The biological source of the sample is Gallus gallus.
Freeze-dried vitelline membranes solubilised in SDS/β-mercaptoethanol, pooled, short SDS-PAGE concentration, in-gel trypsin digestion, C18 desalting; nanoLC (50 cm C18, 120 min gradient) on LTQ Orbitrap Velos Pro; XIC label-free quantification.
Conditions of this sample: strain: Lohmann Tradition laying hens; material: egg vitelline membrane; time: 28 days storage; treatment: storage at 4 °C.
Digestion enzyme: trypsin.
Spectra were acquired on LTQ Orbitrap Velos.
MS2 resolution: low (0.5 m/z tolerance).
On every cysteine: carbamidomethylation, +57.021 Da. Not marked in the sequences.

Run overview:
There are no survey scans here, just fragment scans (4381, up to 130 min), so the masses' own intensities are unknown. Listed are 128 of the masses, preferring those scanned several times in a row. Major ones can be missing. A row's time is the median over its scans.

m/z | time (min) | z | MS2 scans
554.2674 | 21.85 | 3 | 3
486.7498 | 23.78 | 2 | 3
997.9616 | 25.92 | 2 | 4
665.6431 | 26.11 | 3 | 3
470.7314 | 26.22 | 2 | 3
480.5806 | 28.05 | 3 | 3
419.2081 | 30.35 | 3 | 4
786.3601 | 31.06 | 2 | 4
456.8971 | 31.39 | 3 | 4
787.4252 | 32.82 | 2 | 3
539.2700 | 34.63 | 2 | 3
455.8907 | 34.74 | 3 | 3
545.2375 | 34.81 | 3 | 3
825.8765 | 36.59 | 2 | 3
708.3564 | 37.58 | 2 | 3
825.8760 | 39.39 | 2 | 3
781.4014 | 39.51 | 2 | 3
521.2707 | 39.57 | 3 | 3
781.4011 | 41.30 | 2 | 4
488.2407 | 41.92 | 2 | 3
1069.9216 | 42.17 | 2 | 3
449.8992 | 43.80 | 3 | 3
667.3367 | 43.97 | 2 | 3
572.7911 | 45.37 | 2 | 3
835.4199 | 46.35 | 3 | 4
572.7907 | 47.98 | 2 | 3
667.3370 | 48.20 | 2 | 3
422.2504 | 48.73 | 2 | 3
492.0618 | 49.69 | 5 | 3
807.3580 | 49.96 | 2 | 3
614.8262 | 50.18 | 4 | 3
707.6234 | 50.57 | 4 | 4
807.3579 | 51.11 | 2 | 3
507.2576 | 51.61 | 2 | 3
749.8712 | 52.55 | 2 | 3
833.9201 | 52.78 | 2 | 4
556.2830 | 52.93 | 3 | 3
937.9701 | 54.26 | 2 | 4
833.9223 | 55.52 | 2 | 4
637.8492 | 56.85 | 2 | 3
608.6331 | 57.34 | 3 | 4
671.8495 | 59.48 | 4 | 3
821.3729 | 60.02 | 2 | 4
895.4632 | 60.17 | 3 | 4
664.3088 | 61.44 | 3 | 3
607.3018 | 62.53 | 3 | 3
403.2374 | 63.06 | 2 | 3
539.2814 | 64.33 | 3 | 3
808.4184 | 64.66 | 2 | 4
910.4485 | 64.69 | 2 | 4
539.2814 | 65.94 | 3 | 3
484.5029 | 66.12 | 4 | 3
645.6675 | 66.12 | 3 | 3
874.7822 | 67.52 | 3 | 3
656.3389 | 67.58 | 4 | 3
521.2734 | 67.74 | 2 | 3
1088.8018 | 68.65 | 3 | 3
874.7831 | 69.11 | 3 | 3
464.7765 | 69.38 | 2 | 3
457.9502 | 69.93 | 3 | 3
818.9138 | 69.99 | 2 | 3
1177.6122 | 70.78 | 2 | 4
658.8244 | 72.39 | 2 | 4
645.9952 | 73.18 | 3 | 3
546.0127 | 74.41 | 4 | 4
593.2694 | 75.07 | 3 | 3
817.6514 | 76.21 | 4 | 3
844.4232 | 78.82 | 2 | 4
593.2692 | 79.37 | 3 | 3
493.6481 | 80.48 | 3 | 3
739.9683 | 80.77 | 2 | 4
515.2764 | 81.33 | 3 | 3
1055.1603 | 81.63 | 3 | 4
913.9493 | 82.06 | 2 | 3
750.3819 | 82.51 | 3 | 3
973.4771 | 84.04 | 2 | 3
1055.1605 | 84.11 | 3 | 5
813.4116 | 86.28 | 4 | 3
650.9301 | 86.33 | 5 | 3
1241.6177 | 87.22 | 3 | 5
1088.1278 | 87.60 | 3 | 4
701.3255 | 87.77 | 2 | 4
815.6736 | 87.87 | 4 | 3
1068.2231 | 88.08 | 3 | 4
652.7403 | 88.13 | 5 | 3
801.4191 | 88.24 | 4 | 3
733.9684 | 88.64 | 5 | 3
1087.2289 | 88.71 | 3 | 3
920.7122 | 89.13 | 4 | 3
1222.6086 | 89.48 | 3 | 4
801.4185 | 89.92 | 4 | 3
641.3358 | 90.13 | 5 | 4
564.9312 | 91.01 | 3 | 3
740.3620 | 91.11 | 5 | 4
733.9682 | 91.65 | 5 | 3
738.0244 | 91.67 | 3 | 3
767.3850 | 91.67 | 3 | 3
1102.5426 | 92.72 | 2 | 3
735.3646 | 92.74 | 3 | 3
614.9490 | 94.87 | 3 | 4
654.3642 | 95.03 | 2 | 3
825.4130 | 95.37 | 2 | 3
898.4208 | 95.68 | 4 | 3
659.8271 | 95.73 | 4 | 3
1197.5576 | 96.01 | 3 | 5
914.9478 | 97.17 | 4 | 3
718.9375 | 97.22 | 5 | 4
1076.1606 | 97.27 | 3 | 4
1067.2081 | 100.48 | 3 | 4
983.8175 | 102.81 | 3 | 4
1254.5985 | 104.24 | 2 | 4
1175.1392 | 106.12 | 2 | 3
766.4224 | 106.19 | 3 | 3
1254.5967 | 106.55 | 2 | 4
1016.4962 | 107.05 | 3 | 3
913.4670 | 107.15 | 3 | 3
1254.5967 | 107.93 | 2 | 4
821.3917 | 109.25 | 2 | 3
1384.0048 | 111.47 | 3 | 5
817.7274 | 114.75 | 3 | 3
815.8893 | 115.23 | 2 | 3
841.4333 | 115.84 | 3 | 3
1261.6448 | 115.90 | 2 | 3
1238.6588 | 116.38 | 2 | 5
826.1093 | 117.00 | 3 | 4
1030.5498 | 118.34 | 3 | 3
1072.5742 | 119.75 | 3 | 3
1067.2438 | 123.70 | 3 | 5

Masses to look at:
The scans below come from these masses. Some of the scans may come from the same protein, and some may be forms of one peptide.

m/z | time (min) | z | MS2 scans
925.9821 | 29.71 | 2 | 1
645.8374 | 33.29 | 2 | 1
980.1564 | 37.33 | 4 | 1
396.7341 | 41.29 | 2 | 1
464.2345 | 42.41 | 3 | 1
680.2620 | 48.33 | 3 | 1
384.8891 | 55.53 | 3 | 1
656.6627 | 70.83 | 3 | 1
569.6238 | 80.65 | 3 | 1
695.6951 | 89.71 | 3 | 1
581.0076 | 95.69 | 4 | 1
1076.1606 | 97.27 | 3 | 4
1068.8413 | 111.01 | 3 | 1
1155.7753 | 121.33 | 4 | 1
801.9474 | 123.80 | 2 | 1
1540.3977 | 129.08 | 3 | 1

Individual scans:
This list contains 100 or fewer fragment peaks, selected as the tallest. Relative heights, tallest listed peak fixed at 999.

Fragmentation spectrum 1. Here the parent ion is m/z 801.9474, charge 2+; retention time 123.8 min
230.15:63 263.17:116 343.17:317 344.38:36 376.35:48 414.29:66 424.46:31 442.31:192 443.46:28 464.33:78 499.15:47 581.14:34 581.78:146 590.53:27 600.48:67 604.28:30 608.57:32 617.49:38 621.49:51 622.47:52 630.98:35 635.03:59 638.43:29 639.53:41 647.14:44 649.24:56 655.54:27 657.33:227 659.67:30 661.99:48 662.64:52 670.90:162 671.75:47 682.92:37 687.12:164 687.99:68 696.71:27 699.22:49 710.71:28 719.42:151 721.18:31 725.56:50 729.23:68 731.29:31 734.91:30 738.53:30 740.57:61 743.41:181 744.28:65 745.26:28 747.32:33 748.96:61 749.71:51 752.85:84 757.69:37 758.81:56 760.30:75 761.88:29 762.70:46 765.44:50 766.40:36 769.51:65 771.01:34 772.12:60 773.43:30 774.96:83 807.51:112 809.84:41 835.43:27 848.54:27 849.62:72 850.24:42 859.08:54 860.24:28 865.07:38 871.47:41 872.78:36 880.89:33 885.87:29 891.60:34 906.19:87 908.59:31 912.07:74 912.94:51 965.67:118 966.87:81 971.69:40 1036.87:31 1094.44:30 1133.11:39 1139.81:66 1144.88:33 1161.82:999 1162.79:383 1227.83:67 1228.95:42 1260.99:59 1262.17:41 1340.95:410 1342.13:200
Peptide candidates:
1. NDIVKM(+15.99)LVGNKIDK	high
Source protein: Ras-related protein Rab-18 (RAB18, Q5ZLG1)
Assigned peaks:
b(2)	230.15
b(3)	343.17
a(4)	414.29
b(4)-H2O	424.46
b(4)	442.31
b(4) iso1	443.46
y(10)++	581.78
y(5)-NH3	600.48
y(5)	617.49
y(6)-NH3	657.33
y(10)	1161.82
y(10) iso1	1162.79

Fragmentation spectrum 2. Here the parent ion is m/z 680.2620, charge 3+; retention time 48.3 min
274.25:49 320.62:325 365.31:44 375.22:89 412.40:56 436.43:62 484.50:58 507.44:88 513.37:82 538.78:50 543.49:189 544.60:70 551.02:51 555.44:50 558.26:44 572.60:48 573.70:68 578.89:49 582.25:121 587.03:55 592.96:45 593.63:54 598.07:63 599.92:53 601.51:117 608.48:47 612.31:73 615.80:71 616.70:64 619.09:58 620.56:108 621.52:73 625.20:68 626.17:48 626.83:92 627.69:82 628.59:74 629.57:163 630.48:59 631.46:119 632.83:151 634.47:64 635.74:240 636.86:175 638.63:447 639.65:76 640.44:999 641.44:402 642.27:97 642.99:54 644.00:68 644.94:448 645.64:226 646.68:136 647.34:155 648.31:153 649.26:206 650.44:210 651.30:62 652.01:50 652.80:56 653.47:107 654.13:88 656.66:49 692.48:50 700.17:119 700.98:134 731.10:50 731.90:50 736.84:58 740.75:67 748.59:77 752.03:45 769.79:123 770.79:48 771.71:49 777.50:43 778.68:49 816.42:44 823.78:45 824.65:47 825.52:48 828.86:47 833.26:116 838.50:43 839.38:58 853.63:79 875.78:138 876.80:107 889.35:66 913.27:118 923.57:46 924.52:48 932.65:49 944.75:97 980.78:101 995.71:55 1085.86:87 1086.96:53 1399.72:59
Peptide candidates: not identified

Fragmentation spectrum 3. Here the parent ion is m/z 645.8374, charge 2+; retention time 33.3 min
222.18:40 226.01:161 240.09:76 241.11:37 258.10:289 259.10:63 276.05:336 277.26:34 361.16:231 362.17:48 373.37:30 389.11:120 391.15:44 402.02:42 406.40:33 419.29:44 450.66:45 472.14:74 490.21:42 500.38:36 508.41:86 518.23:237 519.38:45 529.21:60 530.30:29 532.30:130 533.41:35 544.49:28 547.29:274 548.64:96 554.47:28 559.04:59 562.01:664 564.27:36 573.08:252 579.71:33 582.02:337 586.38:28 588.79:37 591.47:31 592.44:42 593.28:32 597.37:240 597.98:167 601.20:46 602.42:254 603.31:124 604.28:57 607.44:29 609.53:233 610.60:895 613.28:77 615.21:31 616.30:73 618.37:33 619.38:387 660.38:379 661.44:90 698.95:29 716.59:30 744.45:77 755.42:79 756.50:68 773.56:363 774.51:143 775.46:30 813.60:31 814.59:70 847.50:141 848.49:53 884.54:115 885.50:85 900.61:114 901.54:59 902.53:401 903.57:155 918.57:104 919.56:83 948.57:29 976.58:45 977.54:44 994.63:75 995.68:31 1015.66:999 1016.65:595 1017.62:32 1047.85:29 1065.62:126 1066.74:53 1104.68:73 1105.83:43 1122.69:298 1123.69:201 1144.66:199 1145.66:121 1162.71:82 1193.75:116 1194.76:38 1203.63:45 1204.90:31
Peptide candidates:
1. PAGYEILRDEK	very high
Source protein: Zona pellucida glycoprotein 1 (ZP1, A0A8V0Z7G6)
Assigned peaks:
b(3)	226.01
y(2)-H2O	258.10
y(2)	276.05
a(4)	361.16
b(4)	389.11
y(3)	391.15
b(5)-H2O	500.38
b(9)++	508.41
b(5)	518.23
b(5) iso1	519.38
y(4)-H2O	529.21
y(4)	547.29
y(9)++	562.01
b(10)++	573.08
y(10)++	597.37
b(6)-H2O	613.28
y(5)	660.38
y(5) iso1	661.44
b(7)	744.45
y(6)-H2O	755.42
y(6)	773.56
y(6) iso1	774.51
y(7)-H2O	884.54
b(8)	900.61
b(8) iso1	901.54
y(7)	902.53
y(7) iso1	903.57
b(9)	1015.66
b(9) iso1	1016.65
y(8)	1065.62
y(8) iso1	1066.74
y(9)-H2O	1104.68
y(9)-H2O iso1	1105.83
y(9)	1122.69
y(9) iso1	1123.69
b(10)	1144.66
b(10) iso1	1145.66
y(10)	1193.75
y(10) iso1	1194.76

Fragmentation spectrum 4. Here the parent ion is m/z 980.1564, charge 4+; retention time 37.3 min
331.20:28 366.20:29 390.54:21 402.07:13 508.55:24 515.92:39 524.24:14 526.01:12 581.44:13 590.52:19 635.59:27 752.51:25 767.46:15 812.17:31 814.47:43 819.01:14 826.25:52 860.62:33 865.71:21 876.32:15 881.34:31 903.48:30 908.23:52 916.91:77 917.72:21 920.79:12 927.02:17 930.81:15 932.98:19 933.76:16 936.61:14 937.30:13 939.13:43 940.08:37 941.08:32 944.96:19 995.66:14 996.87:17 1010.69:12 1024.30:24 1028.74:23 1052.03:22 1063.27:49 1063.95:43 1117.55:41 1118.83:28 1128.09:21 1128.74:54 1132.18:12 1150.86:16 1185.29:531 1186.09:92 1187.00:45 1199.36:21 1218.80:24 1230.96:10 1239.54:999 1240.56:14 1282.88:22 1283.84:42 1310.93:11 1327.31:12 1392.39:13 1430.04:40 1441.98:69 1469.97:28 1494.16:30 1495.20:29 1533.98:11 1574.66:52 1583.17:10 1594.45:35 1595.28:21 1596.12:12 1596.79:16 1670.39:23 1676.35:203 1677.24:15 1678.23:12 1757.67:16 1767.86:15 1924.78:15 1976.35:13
Peptide candidates: unknown

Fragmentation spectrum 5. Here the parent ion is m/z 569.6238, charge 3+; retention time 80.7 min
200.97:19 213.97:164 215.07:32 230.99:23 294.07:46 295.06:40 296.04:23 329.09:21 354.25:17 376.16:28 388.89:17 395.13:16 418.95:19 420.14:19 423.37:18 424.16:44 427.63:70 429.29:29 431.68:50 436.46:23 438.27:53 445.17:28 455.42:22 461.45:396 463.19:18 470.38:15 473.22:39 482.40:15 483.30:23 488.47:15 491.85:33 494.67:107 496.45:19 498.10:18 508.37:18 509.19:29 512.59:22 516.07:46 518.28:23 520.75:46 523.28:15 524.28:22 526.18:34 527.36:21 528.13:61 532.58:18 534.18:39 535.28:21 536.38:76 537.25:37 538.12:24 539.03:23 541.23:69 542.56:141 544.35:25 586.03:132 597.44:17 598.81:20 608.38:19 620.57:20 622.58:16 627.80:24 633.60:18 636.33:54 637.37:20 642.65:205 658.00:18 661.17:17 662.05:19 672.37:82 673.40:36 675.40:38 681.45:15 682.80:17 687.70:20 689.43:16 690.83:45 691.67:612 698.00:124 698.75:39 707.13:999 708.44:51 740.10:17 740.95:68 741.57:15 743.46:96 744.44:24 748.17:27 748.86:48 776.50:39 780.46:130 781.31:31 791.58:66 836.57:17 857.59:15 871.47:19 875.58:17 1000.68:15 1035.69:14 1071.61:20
Peptide candidates:
1. FM(+15.99)EIVAEQALQHFK	very high
Source protein: Clusterin (CLU, A0A8V0Y0J2)
Assigned peaks:
b(3)	424.16
y(7)++	436.46
b(9)++	518.28
y(9)++	536.38
y(10)++	586.03
b(5)	636.33
b(5) iso1	637.37
y(11)++	642.65
y(5)	672.37
y(5) iso1	673.40
y(12)-H2O++	698.00
y(12)++	707.13
y(6)	743.46
y(6) iso1	744.44
y(13)++	780.46

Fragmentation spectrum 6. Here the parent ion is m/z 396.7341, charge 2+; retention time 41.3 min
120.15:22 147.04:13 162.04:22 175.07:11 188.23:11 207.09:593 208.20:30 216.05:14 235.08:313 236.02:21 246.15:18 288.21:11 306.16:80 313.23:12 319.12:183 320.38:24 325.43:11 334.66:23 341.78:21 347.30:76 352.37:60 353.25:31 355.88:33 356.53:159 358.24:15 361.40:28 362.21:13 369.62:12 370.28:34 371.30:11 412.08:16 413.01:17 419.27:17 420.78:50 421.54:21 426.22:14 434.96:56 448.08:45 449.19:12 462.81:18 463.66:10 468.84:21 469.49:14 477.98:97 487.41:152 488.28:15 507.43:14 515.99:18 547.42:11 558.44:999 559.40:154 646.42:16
Peptide candidates:
1. SFALQVK	very high
Source protein: Alpha-2-macroglobulin like 1 (A2ML1, A0A8V0ZQ48)
Assigned peaks:
immonium F	120.15
a(2)	207.09
b(2)	235.08
b(3)	306.16
y(4)	487.41
y(4) iso1	488.28
y(5)	558.44
y(5) iso1	559.40

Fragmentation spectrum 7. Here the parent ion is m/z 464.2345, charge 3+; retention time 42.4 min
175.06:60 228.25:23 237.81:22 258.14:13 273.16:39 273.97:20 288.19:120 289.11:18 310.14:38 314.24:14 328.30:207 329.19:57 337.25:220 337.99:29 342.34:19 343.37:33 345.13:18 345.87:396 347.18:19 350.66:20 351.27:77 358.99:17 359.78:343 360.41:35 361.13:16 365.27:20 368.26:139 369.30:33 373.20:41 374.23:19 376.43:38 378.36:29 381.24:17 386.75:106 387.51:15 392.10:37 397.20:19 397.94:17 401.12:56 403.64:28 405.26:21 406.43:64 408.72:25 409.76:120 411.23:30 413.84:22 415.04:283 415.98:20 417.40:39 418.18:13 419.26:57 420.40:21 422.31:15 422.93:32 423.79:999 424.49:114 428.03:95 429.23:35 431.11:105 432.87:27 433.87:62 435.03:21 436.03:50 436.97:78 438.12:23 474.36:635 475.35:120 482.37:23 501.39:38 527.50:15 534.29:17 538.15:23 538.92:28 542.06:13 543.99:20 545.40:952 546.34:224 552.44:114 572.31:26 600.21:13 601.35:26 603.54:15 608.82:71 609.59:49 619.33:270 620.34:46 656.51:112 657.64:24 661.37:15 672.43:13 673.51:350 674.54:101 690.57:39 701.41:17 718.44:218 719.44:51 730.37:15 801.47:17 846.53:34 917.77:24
Peptide candidates: no peptide assigned

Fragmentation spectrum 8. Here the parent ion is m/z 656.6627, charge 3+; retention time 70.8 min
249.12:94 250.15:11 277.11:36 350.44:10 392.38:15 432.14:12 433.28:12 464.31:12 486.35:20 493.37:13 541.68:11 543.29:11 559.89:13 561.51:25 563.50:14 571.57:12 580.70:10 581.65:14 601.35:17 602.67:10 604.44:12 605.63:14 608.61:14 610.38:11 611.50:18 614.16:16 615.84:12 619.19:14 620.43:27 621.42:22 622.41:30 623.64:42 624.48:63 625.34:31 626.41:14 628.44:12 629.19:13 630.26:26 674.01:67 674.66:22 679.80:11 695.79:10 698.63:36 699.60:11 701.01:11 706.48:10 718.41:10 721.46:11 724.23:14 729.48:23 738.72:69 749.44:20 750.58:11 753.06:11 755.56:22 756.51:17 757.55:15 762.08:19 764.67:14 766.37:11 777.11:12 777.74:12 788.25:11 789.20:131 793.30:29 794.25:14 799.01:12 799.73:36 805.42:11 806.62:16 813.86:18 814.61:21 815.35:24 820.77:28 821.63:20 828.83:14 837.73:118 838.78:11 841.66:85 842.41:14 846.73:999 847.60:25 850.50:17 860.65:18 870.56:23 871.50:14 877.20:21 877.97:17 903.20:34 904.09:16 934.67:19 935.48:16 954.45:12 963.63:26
Peptide candidates:
1. YIDTEVENAINGVKQM(+15.99)K	very high
Source protein: Clusterin (CLU, A0A8V0Y0J2)
Assigned peaks:
a(2)	249.12
b(5)	622.41
y(11)++	624.48
y(12)++	674.01
y(13)++	738.72
y(14)++	789.20
y(15)-H2O++ or b(15)++	837.73
y(15)++	846.73

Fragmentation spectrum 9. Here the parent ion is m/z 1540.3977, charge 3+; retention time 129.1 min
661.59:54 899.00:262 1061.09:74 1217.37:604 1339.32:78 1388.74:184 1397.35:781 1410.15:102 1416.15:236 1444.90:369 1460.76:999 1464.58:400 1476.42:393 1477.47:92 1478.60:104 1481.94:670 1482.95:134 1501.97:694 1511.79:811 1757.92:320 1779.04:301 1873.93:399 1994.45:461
Peptide candidates: unassigned

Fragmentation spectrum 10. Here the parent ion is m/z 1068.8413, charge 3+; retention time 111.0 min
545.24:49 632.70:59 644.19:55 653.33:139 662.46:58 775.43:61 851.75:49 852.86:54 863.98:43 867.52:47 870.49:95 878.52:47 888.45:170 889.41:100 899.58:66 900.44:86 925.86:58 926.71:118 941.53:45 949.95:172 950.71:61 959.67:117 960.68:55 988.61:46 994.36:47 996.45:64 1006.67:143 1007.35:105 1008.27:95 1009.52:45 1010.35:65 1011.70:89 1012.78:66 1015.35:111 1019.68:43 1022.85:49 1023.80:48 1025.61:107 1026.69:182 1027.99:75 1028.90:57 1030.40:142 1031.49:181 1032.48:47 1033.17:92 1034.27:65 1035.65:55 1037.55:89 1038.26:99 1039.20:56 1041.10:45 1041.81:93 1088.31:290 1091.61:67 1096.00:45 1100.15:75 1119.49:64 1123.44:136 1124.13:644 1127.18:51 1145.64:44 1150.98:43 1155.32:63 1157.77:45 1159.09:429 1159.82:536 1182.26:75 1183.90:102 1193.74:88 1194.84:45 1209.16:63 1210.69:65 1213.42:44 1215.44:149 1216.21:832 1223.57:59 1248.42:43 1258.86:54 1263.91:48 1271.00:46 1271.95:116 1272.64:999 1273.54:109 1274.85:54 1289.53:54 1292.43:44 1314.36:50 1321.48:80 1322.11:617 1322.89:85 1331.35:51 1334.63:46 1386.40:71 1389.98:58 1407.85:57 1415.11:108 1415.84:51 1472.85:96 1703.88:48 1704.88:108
Peptide candidates:
1. GGM(+15.99)DGEVLLAAYITAAYM(+15.99)ERGDTPESTVVR	very high
Source protein: Alpha-2-macroglobulin like 1 (A2ML1, A0A8V0ZQ48)
Assigned peaks:
b(7)-H2O	644.19
y(15)++	863.98
y(8)-H2O or b(9)-H2O	870.49
y(8) or b(9)	888.45
y(16)++	899.58
y(17)++	949.95
b(10)	959.67
b(10) iso1	960.68
y(18)++	1006.67
b(11)	1030.40
y(19)++	1088.31
y(20)++	1123.44
y(21)++ or b(22)++	1159.09
b(12)	1193.74
b(12) iso1	1194.84
y(22)++	1215.44
y(23)++	1272.64
y(24)++	1322.11
y(25)++	1386.40
y(26)++	1415.11

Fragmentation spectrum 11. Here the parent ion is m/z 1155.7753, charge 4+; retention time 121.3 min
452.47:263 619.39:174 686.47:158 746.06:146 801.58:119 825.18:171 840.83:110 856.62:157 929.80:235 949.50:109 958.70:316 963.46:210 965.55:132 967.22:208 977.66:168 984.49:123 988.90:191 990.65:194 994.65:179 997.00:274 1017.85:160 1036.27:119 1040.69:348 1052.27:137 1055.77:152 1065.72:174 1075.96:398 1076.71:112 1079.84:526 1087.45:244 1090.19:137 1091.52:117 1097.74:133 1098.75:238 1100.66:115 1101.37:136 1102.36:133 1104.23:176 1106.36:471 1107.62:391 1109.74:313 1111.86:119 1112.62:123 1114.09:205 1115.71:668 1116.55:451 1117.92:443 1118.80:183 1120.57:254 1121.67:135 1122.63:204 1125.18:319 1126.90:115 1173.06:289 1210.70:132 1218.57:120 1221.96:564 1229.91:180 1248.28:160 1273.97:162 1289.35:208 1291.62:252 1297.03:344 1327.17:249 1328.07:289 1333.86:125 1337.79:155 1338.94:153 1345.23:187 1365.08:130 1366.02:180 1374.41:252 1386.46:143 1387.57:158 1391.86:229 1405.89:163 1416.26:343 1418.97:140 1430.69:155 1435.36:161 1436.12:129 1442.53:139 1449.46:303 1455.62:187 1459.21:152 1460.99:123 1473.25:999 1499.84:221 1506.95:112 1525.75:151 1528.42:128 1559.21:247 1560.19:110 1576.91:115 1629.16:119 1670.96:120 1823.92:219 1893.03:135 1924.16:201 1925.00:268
Peptide candidates: unidentified

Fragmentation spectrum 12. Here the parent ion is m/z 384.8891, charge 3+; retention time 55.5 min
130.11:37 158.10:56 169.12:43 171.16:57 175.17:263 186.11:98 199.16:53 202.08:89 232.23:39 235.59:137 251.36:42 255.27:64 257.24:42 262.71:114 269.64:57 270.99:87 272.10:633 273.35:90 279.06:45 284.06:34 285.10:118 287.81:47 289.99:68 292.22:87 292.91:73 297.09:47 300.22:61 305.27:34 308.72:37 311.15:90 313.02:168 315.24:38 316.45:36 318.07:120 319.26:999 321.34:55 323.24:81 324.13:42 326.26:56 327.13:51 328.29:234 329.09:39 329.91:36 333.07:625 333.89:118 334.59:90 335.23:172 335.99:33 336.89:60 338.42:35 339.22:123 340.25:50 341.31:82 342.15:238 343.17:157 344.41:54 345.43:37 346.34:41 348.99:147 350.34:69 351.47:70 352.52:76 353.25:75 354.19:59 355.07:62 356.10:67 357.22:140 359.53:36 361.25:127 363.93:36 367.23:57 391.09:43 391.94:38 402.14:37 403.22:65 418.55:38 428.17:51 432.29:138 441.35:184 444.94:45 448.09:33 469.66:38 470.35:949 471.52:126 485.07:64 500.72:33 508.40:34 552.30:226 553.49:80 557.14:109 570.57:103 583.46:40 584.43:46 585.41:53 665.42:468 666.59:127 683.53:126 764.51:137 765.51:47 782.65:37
Peptide candidates:
1. EGHFVLVVPR	very high
Source protein: Zona pellucida glycoprotein 1 (ZP1, A0A8V0Z7G6)
Assigned peaks:
y(1)	175.17
y(2)	272.10
y(5)++	292.22
y(8)+++	323.24
b(8)-H2O++	432.29
b(8)++	441.35
y(4)	470.35
y(4) iso1	471.52
b(5)-H2O	552.30
b(5)-H2O iso1	553.49
y(5)	583.46
b(6)-H2O or y(6)-NH3	665.42
b(6)	683.53

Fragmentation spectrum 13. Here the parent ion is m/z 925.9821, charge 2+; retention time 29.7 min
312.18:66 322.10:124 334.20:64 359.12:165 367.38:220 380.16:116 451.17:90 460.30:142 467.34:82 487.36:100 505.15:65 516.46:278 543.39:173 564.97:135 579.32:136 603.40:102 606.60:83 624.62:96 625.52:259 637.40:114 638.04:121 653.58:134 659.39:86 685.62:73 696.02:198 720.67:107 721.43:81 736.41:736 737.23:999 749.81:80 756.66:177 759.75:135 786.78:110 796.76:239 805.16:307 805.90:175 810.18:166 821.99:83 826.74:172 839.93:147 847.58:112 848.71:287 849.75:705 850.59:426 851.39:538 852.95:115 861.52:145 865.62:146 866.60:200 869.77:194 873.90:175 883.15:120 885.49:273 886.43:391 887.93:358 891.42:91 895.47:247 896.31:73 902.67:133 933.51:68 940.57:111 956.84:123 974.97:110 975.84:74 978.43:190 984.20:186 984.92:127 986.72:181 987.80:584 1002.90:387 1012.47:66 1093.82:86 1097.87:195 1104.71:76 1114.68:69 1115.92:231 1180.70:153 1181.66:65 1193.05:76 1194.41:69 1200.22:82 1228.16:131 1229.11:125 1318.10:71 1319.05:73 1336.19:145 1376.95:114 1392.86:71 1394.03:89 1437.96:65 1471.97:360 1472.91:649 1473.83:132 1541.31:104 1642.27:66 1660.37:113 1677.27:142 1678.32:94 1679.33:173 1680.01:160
Peptide candidates:
1. ELHPFLQHPVHGFHR	very high
Source protein: Clusterin (CLU, A0A8V0Y0J2)
Assigned peaks:
y(2)	312.18
b(3)	380.16
y(4)	516.46
b(5)-H2O	606.60
b(5)	624.62
y(5)	653.58
y(12)++	736.41
y(13)++	805.16
b(7)-H2O	847.58
y(7)	849.75
y(7) iso1	850.59
b(7)	865.62
y(8)	986.72
b(8)	1002.90
y(9)	1114.68
b(10)-H2O	1180.70
b(11)-H2O	1318.10
b(11)-NH3	1319.05
b(12)	1392.86
y(12)	1471.97

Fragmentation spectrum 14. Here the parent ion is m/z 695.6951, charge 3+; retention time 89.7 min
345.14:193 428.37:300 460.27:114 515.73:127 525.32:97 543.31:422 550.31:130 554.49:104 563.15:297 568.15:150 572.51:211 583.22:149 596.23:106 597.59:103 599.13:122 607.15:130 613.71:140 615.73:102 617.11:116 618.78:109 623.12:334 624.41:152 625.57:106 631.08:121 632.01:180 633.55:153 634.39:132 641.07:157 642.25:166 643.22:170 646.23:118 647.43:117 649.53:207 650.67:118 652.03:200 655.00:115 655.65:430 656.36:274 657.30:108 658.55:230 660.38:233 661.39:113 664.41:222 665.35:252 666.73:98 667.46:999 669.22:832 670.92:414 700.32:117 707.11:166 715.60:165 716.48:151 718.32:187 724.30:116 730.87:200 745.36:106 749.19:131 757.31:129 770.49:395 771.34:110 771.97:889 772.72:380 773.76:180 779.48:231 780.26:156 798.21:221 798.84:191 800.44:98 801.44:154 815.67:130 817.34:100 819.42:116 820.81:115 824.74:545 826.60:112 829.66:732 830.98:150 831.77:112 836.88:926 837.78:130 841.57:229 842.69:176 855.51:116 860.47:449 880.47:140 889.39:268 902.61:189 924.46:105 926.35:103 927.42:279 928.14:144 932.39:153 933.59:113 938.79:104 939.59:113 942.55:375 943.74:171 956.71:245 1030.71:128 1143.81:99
Peptide candidates:
1. KACADATLAQITANIDPVGR	very high
Source protein: Uncharacterized protein (RCJMB04_8d24, Q5ZL15)
Assigned peaks:
y(4)	428.37
y(5)-H2O	525.32
y(5)	543.31
b(11)++	572.51
b(12)++	623.12
y(6)	656.36
y(6) iso1	657.30
b(13)++	658.55
b(7)-H2O	700.32
b(14)++	715.60
b(7)	718.32
y(7)	770.49
y(7) iso1	771.34
b(15)++	771.97
b(16)++	829.66
y(8)	841.57
y(9)	942.55

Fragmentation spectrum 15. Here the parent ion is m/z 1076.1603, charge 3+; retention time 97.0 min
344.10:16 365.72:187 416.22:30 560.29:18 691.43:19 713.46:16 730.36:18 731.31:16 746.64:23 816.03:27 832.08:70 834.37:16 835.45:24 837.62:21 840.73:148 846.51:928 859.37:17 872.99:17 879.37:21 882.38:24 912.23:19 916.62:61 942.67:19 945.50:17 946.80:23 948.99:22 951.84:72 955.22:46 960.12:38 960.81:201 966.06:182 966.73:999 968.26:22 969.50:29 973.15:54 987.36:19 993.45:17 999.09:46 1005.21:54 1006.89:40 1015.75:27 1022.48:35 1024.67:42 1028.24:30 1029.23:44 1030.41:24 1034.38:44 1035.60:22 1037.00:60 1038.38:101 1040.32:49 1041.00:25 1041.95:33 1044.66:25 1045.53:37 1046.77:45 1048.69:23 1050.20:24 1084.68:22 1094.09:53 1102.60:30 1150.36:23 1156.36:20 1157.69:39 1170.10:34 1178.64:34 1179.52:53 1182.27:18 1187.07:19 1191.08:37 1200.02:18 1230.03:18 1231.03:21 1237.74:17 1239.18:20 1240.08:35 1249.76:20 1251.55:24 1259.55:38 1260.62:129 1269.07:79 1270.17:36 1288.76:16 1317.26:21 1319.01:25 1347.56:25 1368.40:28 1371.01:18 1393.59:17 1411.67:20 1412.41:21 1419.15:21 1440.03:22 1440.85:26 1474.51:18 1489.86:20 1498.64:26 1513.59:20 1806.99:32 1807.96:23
Peptide candidates: unidentified

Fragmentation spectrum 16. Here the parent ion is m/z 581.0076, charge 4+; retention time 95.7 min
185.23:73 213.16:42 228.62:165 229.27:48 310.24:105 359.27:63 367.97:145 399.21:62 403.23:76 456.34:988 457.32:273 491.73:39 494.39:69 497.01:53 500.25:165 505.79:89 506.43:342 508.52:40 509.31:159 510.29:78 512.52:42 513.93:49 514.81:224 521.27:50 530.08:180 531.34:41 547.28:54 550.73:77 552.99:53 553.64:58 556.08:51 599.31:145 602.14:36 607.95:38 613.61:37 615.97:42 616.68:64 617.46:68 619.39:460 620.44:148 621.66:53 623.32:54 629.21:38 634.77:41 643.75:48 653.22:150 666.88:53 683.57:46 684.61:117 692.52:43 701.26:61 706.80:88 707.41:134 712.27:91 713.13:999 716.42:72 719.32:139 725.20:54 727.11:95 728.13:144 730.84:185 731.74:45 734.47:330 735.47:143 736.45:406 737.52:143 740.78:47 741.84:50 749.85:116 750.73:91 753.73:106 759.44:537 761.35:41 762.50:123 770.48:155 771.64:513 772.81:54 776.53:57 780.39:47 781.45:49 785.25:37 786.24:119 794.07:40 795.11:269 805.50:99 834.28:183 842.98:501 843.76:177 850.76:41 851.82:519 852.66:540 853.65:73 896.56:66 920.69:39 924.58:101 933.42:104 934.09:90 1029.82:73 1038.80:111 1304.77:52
Peptide candidates: not identified

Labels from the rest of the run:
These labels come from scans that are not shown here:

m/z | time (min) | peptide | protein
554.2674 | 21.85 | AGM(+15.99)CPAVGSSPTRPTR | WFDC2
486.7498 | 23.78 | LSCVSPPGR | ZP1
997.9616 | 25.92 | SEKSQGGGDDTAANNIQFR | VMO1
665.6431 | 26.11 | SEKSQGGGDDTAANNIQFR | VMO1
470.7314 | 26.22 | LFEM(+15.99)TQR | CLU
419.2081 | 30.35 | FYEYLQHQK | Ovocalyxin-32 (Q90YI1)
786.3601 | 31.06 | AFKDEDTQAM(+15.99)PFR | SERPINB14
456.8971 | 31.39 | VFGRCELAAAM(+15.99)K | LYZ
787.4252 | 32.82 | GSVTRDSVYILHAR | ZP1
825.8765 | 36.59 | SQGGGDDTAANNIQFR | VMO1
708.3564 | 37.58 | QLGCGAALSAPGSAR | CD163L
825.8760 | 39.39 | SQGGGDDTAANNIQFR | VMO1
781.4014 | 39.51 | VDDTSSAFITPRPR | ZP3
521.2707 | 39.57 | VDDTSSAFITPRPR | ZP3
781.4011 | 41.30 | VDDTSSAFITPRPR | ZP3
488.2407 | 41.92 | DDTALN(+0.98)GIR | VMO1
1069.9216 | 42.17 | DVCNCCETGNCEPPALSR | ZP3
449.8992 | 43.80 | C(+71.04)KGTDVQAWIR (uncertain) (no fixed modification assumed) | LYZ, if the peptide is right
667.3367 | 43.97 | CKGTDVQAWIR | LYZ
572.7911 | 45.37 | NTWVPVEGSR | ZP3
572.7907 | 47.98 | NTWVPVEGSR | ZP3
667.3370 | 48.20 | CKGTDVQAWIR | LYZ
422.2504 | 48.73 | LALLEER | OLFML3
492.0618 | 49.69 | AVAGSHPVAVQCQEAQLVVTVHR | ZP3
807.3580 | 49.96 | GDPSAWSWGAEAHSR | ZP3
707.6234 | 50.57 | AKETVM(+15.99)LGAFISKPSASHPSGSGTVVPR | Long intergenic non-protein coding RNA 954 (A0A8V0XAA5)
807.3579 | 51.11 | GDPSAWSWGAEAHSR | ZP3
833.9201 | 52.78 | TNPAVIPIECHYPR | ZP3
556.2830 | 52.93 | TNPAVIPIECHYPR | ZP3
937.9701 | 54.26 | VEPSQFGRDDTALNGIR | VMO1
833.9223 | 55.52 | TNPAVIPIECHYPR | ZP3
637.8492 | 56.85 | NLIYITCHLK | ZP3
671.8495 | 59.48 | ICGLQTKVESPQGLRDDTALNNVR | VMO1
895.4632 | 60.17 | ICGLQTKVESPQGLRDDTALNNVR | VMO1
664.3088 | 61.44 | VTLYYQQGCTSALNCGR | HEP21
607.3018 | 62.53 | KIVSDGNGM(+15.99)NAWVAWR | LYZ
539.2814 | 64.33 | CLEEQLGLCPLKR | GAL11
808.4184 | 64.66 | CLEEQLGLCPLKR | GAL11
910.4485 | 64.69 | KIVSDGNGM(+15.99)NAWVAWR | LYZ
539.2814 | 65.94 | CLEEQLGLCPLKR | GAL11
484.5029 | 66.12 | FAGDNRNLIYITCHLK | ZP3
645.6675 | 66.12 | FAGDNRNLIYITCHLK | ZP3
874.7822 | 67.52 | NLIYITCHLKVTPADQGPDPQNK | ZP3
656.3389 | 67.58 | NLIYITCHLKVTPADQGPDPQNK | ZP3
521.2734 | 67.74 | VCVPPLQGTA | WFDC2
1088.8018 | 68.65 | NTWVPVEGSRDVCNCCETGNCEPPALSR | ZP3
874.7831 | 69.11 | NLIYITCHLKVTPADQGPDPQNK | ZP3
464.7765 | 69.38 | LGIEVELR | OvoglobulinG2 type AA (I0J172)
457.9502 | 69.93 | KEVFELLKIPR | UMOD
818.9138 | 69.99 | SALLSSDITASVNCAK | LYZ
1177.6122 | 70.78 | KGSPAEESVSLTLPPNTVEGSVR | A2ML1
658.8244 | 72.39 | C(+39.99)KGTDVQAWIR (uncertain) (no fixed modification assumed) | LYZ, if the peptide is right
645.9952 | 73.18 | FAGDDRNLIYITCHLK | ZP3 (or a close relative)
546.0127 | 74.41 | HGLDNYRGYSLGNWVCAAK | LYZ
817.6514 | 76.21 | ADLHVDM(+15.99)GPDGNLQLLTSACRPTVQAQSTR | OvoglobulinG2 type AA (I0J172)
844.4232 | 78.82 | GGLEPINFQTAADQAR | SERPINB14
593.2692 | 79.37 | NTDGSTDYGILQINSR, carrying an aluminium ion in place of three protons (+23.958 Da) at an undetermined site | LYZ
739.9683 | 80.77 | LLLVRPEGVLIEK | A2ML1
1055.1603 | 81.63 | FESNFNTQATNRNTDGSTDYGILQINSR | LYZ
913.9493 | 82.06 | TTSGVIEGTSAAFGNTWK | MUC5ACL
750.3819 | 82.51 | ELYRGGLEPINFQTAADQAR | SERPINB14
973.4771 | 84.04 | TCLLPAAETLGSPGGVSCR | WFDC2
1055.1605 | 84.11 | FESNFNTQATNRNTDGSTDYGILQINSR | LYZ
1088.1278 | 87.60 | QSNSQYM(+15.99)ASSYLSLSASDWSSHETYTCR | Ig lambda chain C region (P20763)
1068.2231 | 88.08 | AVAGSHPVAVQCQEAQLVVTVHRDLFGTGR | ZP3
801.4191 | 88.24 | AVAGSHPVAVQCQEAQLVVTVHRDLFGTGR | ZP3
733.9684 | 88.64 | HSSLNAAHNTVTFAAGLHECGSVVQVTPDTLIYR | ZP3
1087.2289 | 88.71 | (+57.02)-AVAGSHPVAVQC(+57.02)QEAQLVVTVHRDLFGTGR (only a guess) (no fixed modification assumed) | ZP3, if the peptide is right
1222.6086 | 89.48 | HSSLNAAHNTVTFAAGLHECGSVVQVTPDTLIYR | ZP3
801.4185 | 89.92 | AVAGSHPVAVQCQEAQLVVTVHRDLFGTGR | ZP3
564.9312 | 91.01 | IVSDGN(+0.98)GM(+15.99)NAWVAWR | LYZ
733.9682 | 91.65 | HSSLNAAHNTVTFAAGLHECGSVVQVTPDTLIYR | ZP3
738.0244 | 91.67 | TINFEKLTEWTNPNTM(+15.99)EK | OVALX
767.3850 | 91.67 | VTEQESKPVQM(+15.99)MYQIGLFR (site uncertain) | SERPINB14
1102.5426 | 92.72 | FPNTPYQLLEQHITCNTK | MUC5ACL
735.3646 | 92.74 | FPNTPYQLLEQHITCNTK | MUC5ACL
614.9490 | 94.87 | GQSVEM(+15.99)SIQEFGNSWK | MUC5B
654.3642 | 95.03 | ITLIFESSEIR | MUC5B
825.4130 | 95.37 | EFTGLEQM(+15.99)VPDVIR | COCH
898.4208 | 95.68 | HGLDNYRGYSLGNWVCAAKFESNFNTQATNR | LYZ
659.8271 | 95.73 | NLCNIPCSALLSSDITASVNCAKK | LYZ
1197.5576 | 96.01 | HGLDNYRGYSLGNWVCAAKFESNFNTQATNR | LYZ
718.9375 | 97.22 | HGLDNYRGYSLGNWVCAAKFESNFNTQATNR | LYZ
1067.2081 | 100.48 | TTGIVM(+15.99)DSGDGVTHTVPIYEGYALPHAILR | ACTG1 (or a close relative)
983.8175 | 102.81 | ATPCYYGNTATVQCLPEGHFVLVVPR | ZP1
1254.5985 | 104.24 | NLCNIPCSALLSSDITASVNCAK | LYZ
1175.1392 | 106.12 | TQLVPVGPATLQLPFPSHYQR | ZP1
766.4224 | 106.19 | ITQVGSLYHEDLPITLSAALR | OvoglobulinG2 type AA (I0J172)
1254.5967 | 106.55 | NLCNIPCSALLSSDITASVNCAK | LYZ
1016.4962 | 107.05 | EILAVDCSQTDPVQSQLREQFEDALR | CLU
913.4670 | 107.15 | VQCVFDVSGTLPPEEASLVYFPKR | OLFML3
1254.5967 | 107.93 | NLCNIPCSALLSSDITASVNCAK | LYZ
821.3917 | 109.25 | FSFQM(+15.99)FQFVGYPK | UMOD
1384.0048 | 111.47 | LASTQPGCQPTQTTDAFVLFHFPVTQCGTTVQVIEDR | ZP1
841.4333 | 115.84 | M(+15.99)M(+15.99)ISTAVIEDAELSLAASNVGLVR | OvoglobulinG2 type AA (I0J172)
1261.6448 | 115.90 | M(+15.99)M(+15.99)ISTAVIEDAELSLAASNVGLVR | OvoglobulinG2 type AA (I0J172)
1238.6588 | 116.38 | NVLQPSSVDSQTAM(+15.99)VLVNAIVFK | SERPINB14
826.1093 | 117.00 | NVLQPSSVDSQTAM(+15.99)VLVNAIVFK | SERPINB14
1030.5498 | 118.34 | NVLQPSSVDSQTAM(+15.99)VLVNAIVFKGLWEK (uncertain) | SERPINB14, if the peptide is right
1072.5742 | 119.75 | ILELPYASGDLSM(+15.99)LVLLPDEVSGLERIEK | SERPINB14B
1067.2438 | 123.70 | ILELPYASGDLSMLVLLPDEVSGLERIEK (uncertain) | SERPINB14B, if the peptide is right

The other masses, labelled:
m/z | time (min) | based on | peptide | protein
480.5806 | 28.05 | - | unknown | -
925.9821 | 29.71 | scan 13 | ELHPFLQHPVHGFHR | CLU
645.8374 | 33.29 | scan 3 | PAGYEILRDEK | ZP1
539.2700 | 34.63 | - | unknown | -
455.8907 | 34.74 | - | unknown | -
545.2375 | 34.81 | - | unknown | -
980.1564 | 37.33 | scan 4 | unknown | -
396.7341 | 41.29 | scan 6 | SFALQVK | A2ML1
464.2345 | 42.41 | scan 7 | unknown | -
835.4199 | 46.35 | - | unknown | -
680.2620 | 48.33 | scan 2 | unknown | -
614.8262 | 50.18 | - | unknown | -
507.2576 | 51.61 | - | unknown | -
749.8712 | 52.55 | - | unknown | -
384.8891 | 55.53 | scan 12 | EGHFVLVVPR | ZP1
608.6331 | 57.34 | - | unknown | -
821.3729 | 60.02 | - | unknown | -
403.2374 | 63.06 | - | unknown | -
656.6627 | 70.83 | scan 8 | YIDTEVENAINGVKQM(+15.99)K | CLU
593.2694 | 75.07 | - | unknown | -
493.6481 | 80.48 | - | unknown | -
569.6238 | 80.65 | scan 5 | FM(+15.99)EIVAEQALQHFK | CLU
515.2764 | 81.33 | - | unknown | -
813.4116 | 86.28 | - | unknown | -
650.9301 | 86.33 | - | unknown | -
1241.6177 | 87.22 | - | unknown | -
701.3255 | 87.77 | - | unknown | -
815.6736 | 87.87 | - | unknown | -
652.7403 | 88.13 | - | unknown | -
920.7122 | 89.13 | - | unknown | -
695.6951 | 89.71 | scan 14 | KACADATLAQITANIDPVGR | Uncharacterized protein (Q5ZL15)
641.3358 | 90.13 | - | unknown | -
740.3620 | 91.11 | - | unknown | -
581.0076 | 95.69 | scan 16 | unknown | -
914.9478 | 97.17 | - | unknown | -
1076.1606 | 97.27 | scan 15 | unknown | -
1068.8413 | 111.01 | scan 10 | GGM(+15.99)DGEVLLAAYITAAYM(+15.99)ERGDTPESTVVR | A2ML1
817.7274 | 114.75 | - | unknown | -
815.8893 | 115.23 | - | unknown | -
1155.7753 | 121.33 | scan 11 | unknown | -
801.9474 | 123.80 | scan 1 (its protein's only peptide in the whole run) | NDIVKM(+15.99)LVGNKIDK | RAB18 (rests on one peptide)
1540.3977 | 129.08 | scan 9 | unknown | -

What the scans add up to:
- Scans 3 and 12: 2 peptides of Zona pellucida glycoprotein 1 (ZP1, A0A8V0Z7G6). These scans cover residues 170-180 and 695-704 of its 1100 residues.
- Scans 5, 8 and 13: 3 peptides of Clusterin (CLU, A0A8V0Y0J2). These scans cover residues 92-108, 287-301 and 484-497 of its 503 residues.
- Scans 6 and 10: 2 peptides of Alpha-2-macroglobulin like 1 (A2ML1, A0A8V0ZQ48). These scans cover residues 664-693 and 901-907 of its 1028 residues.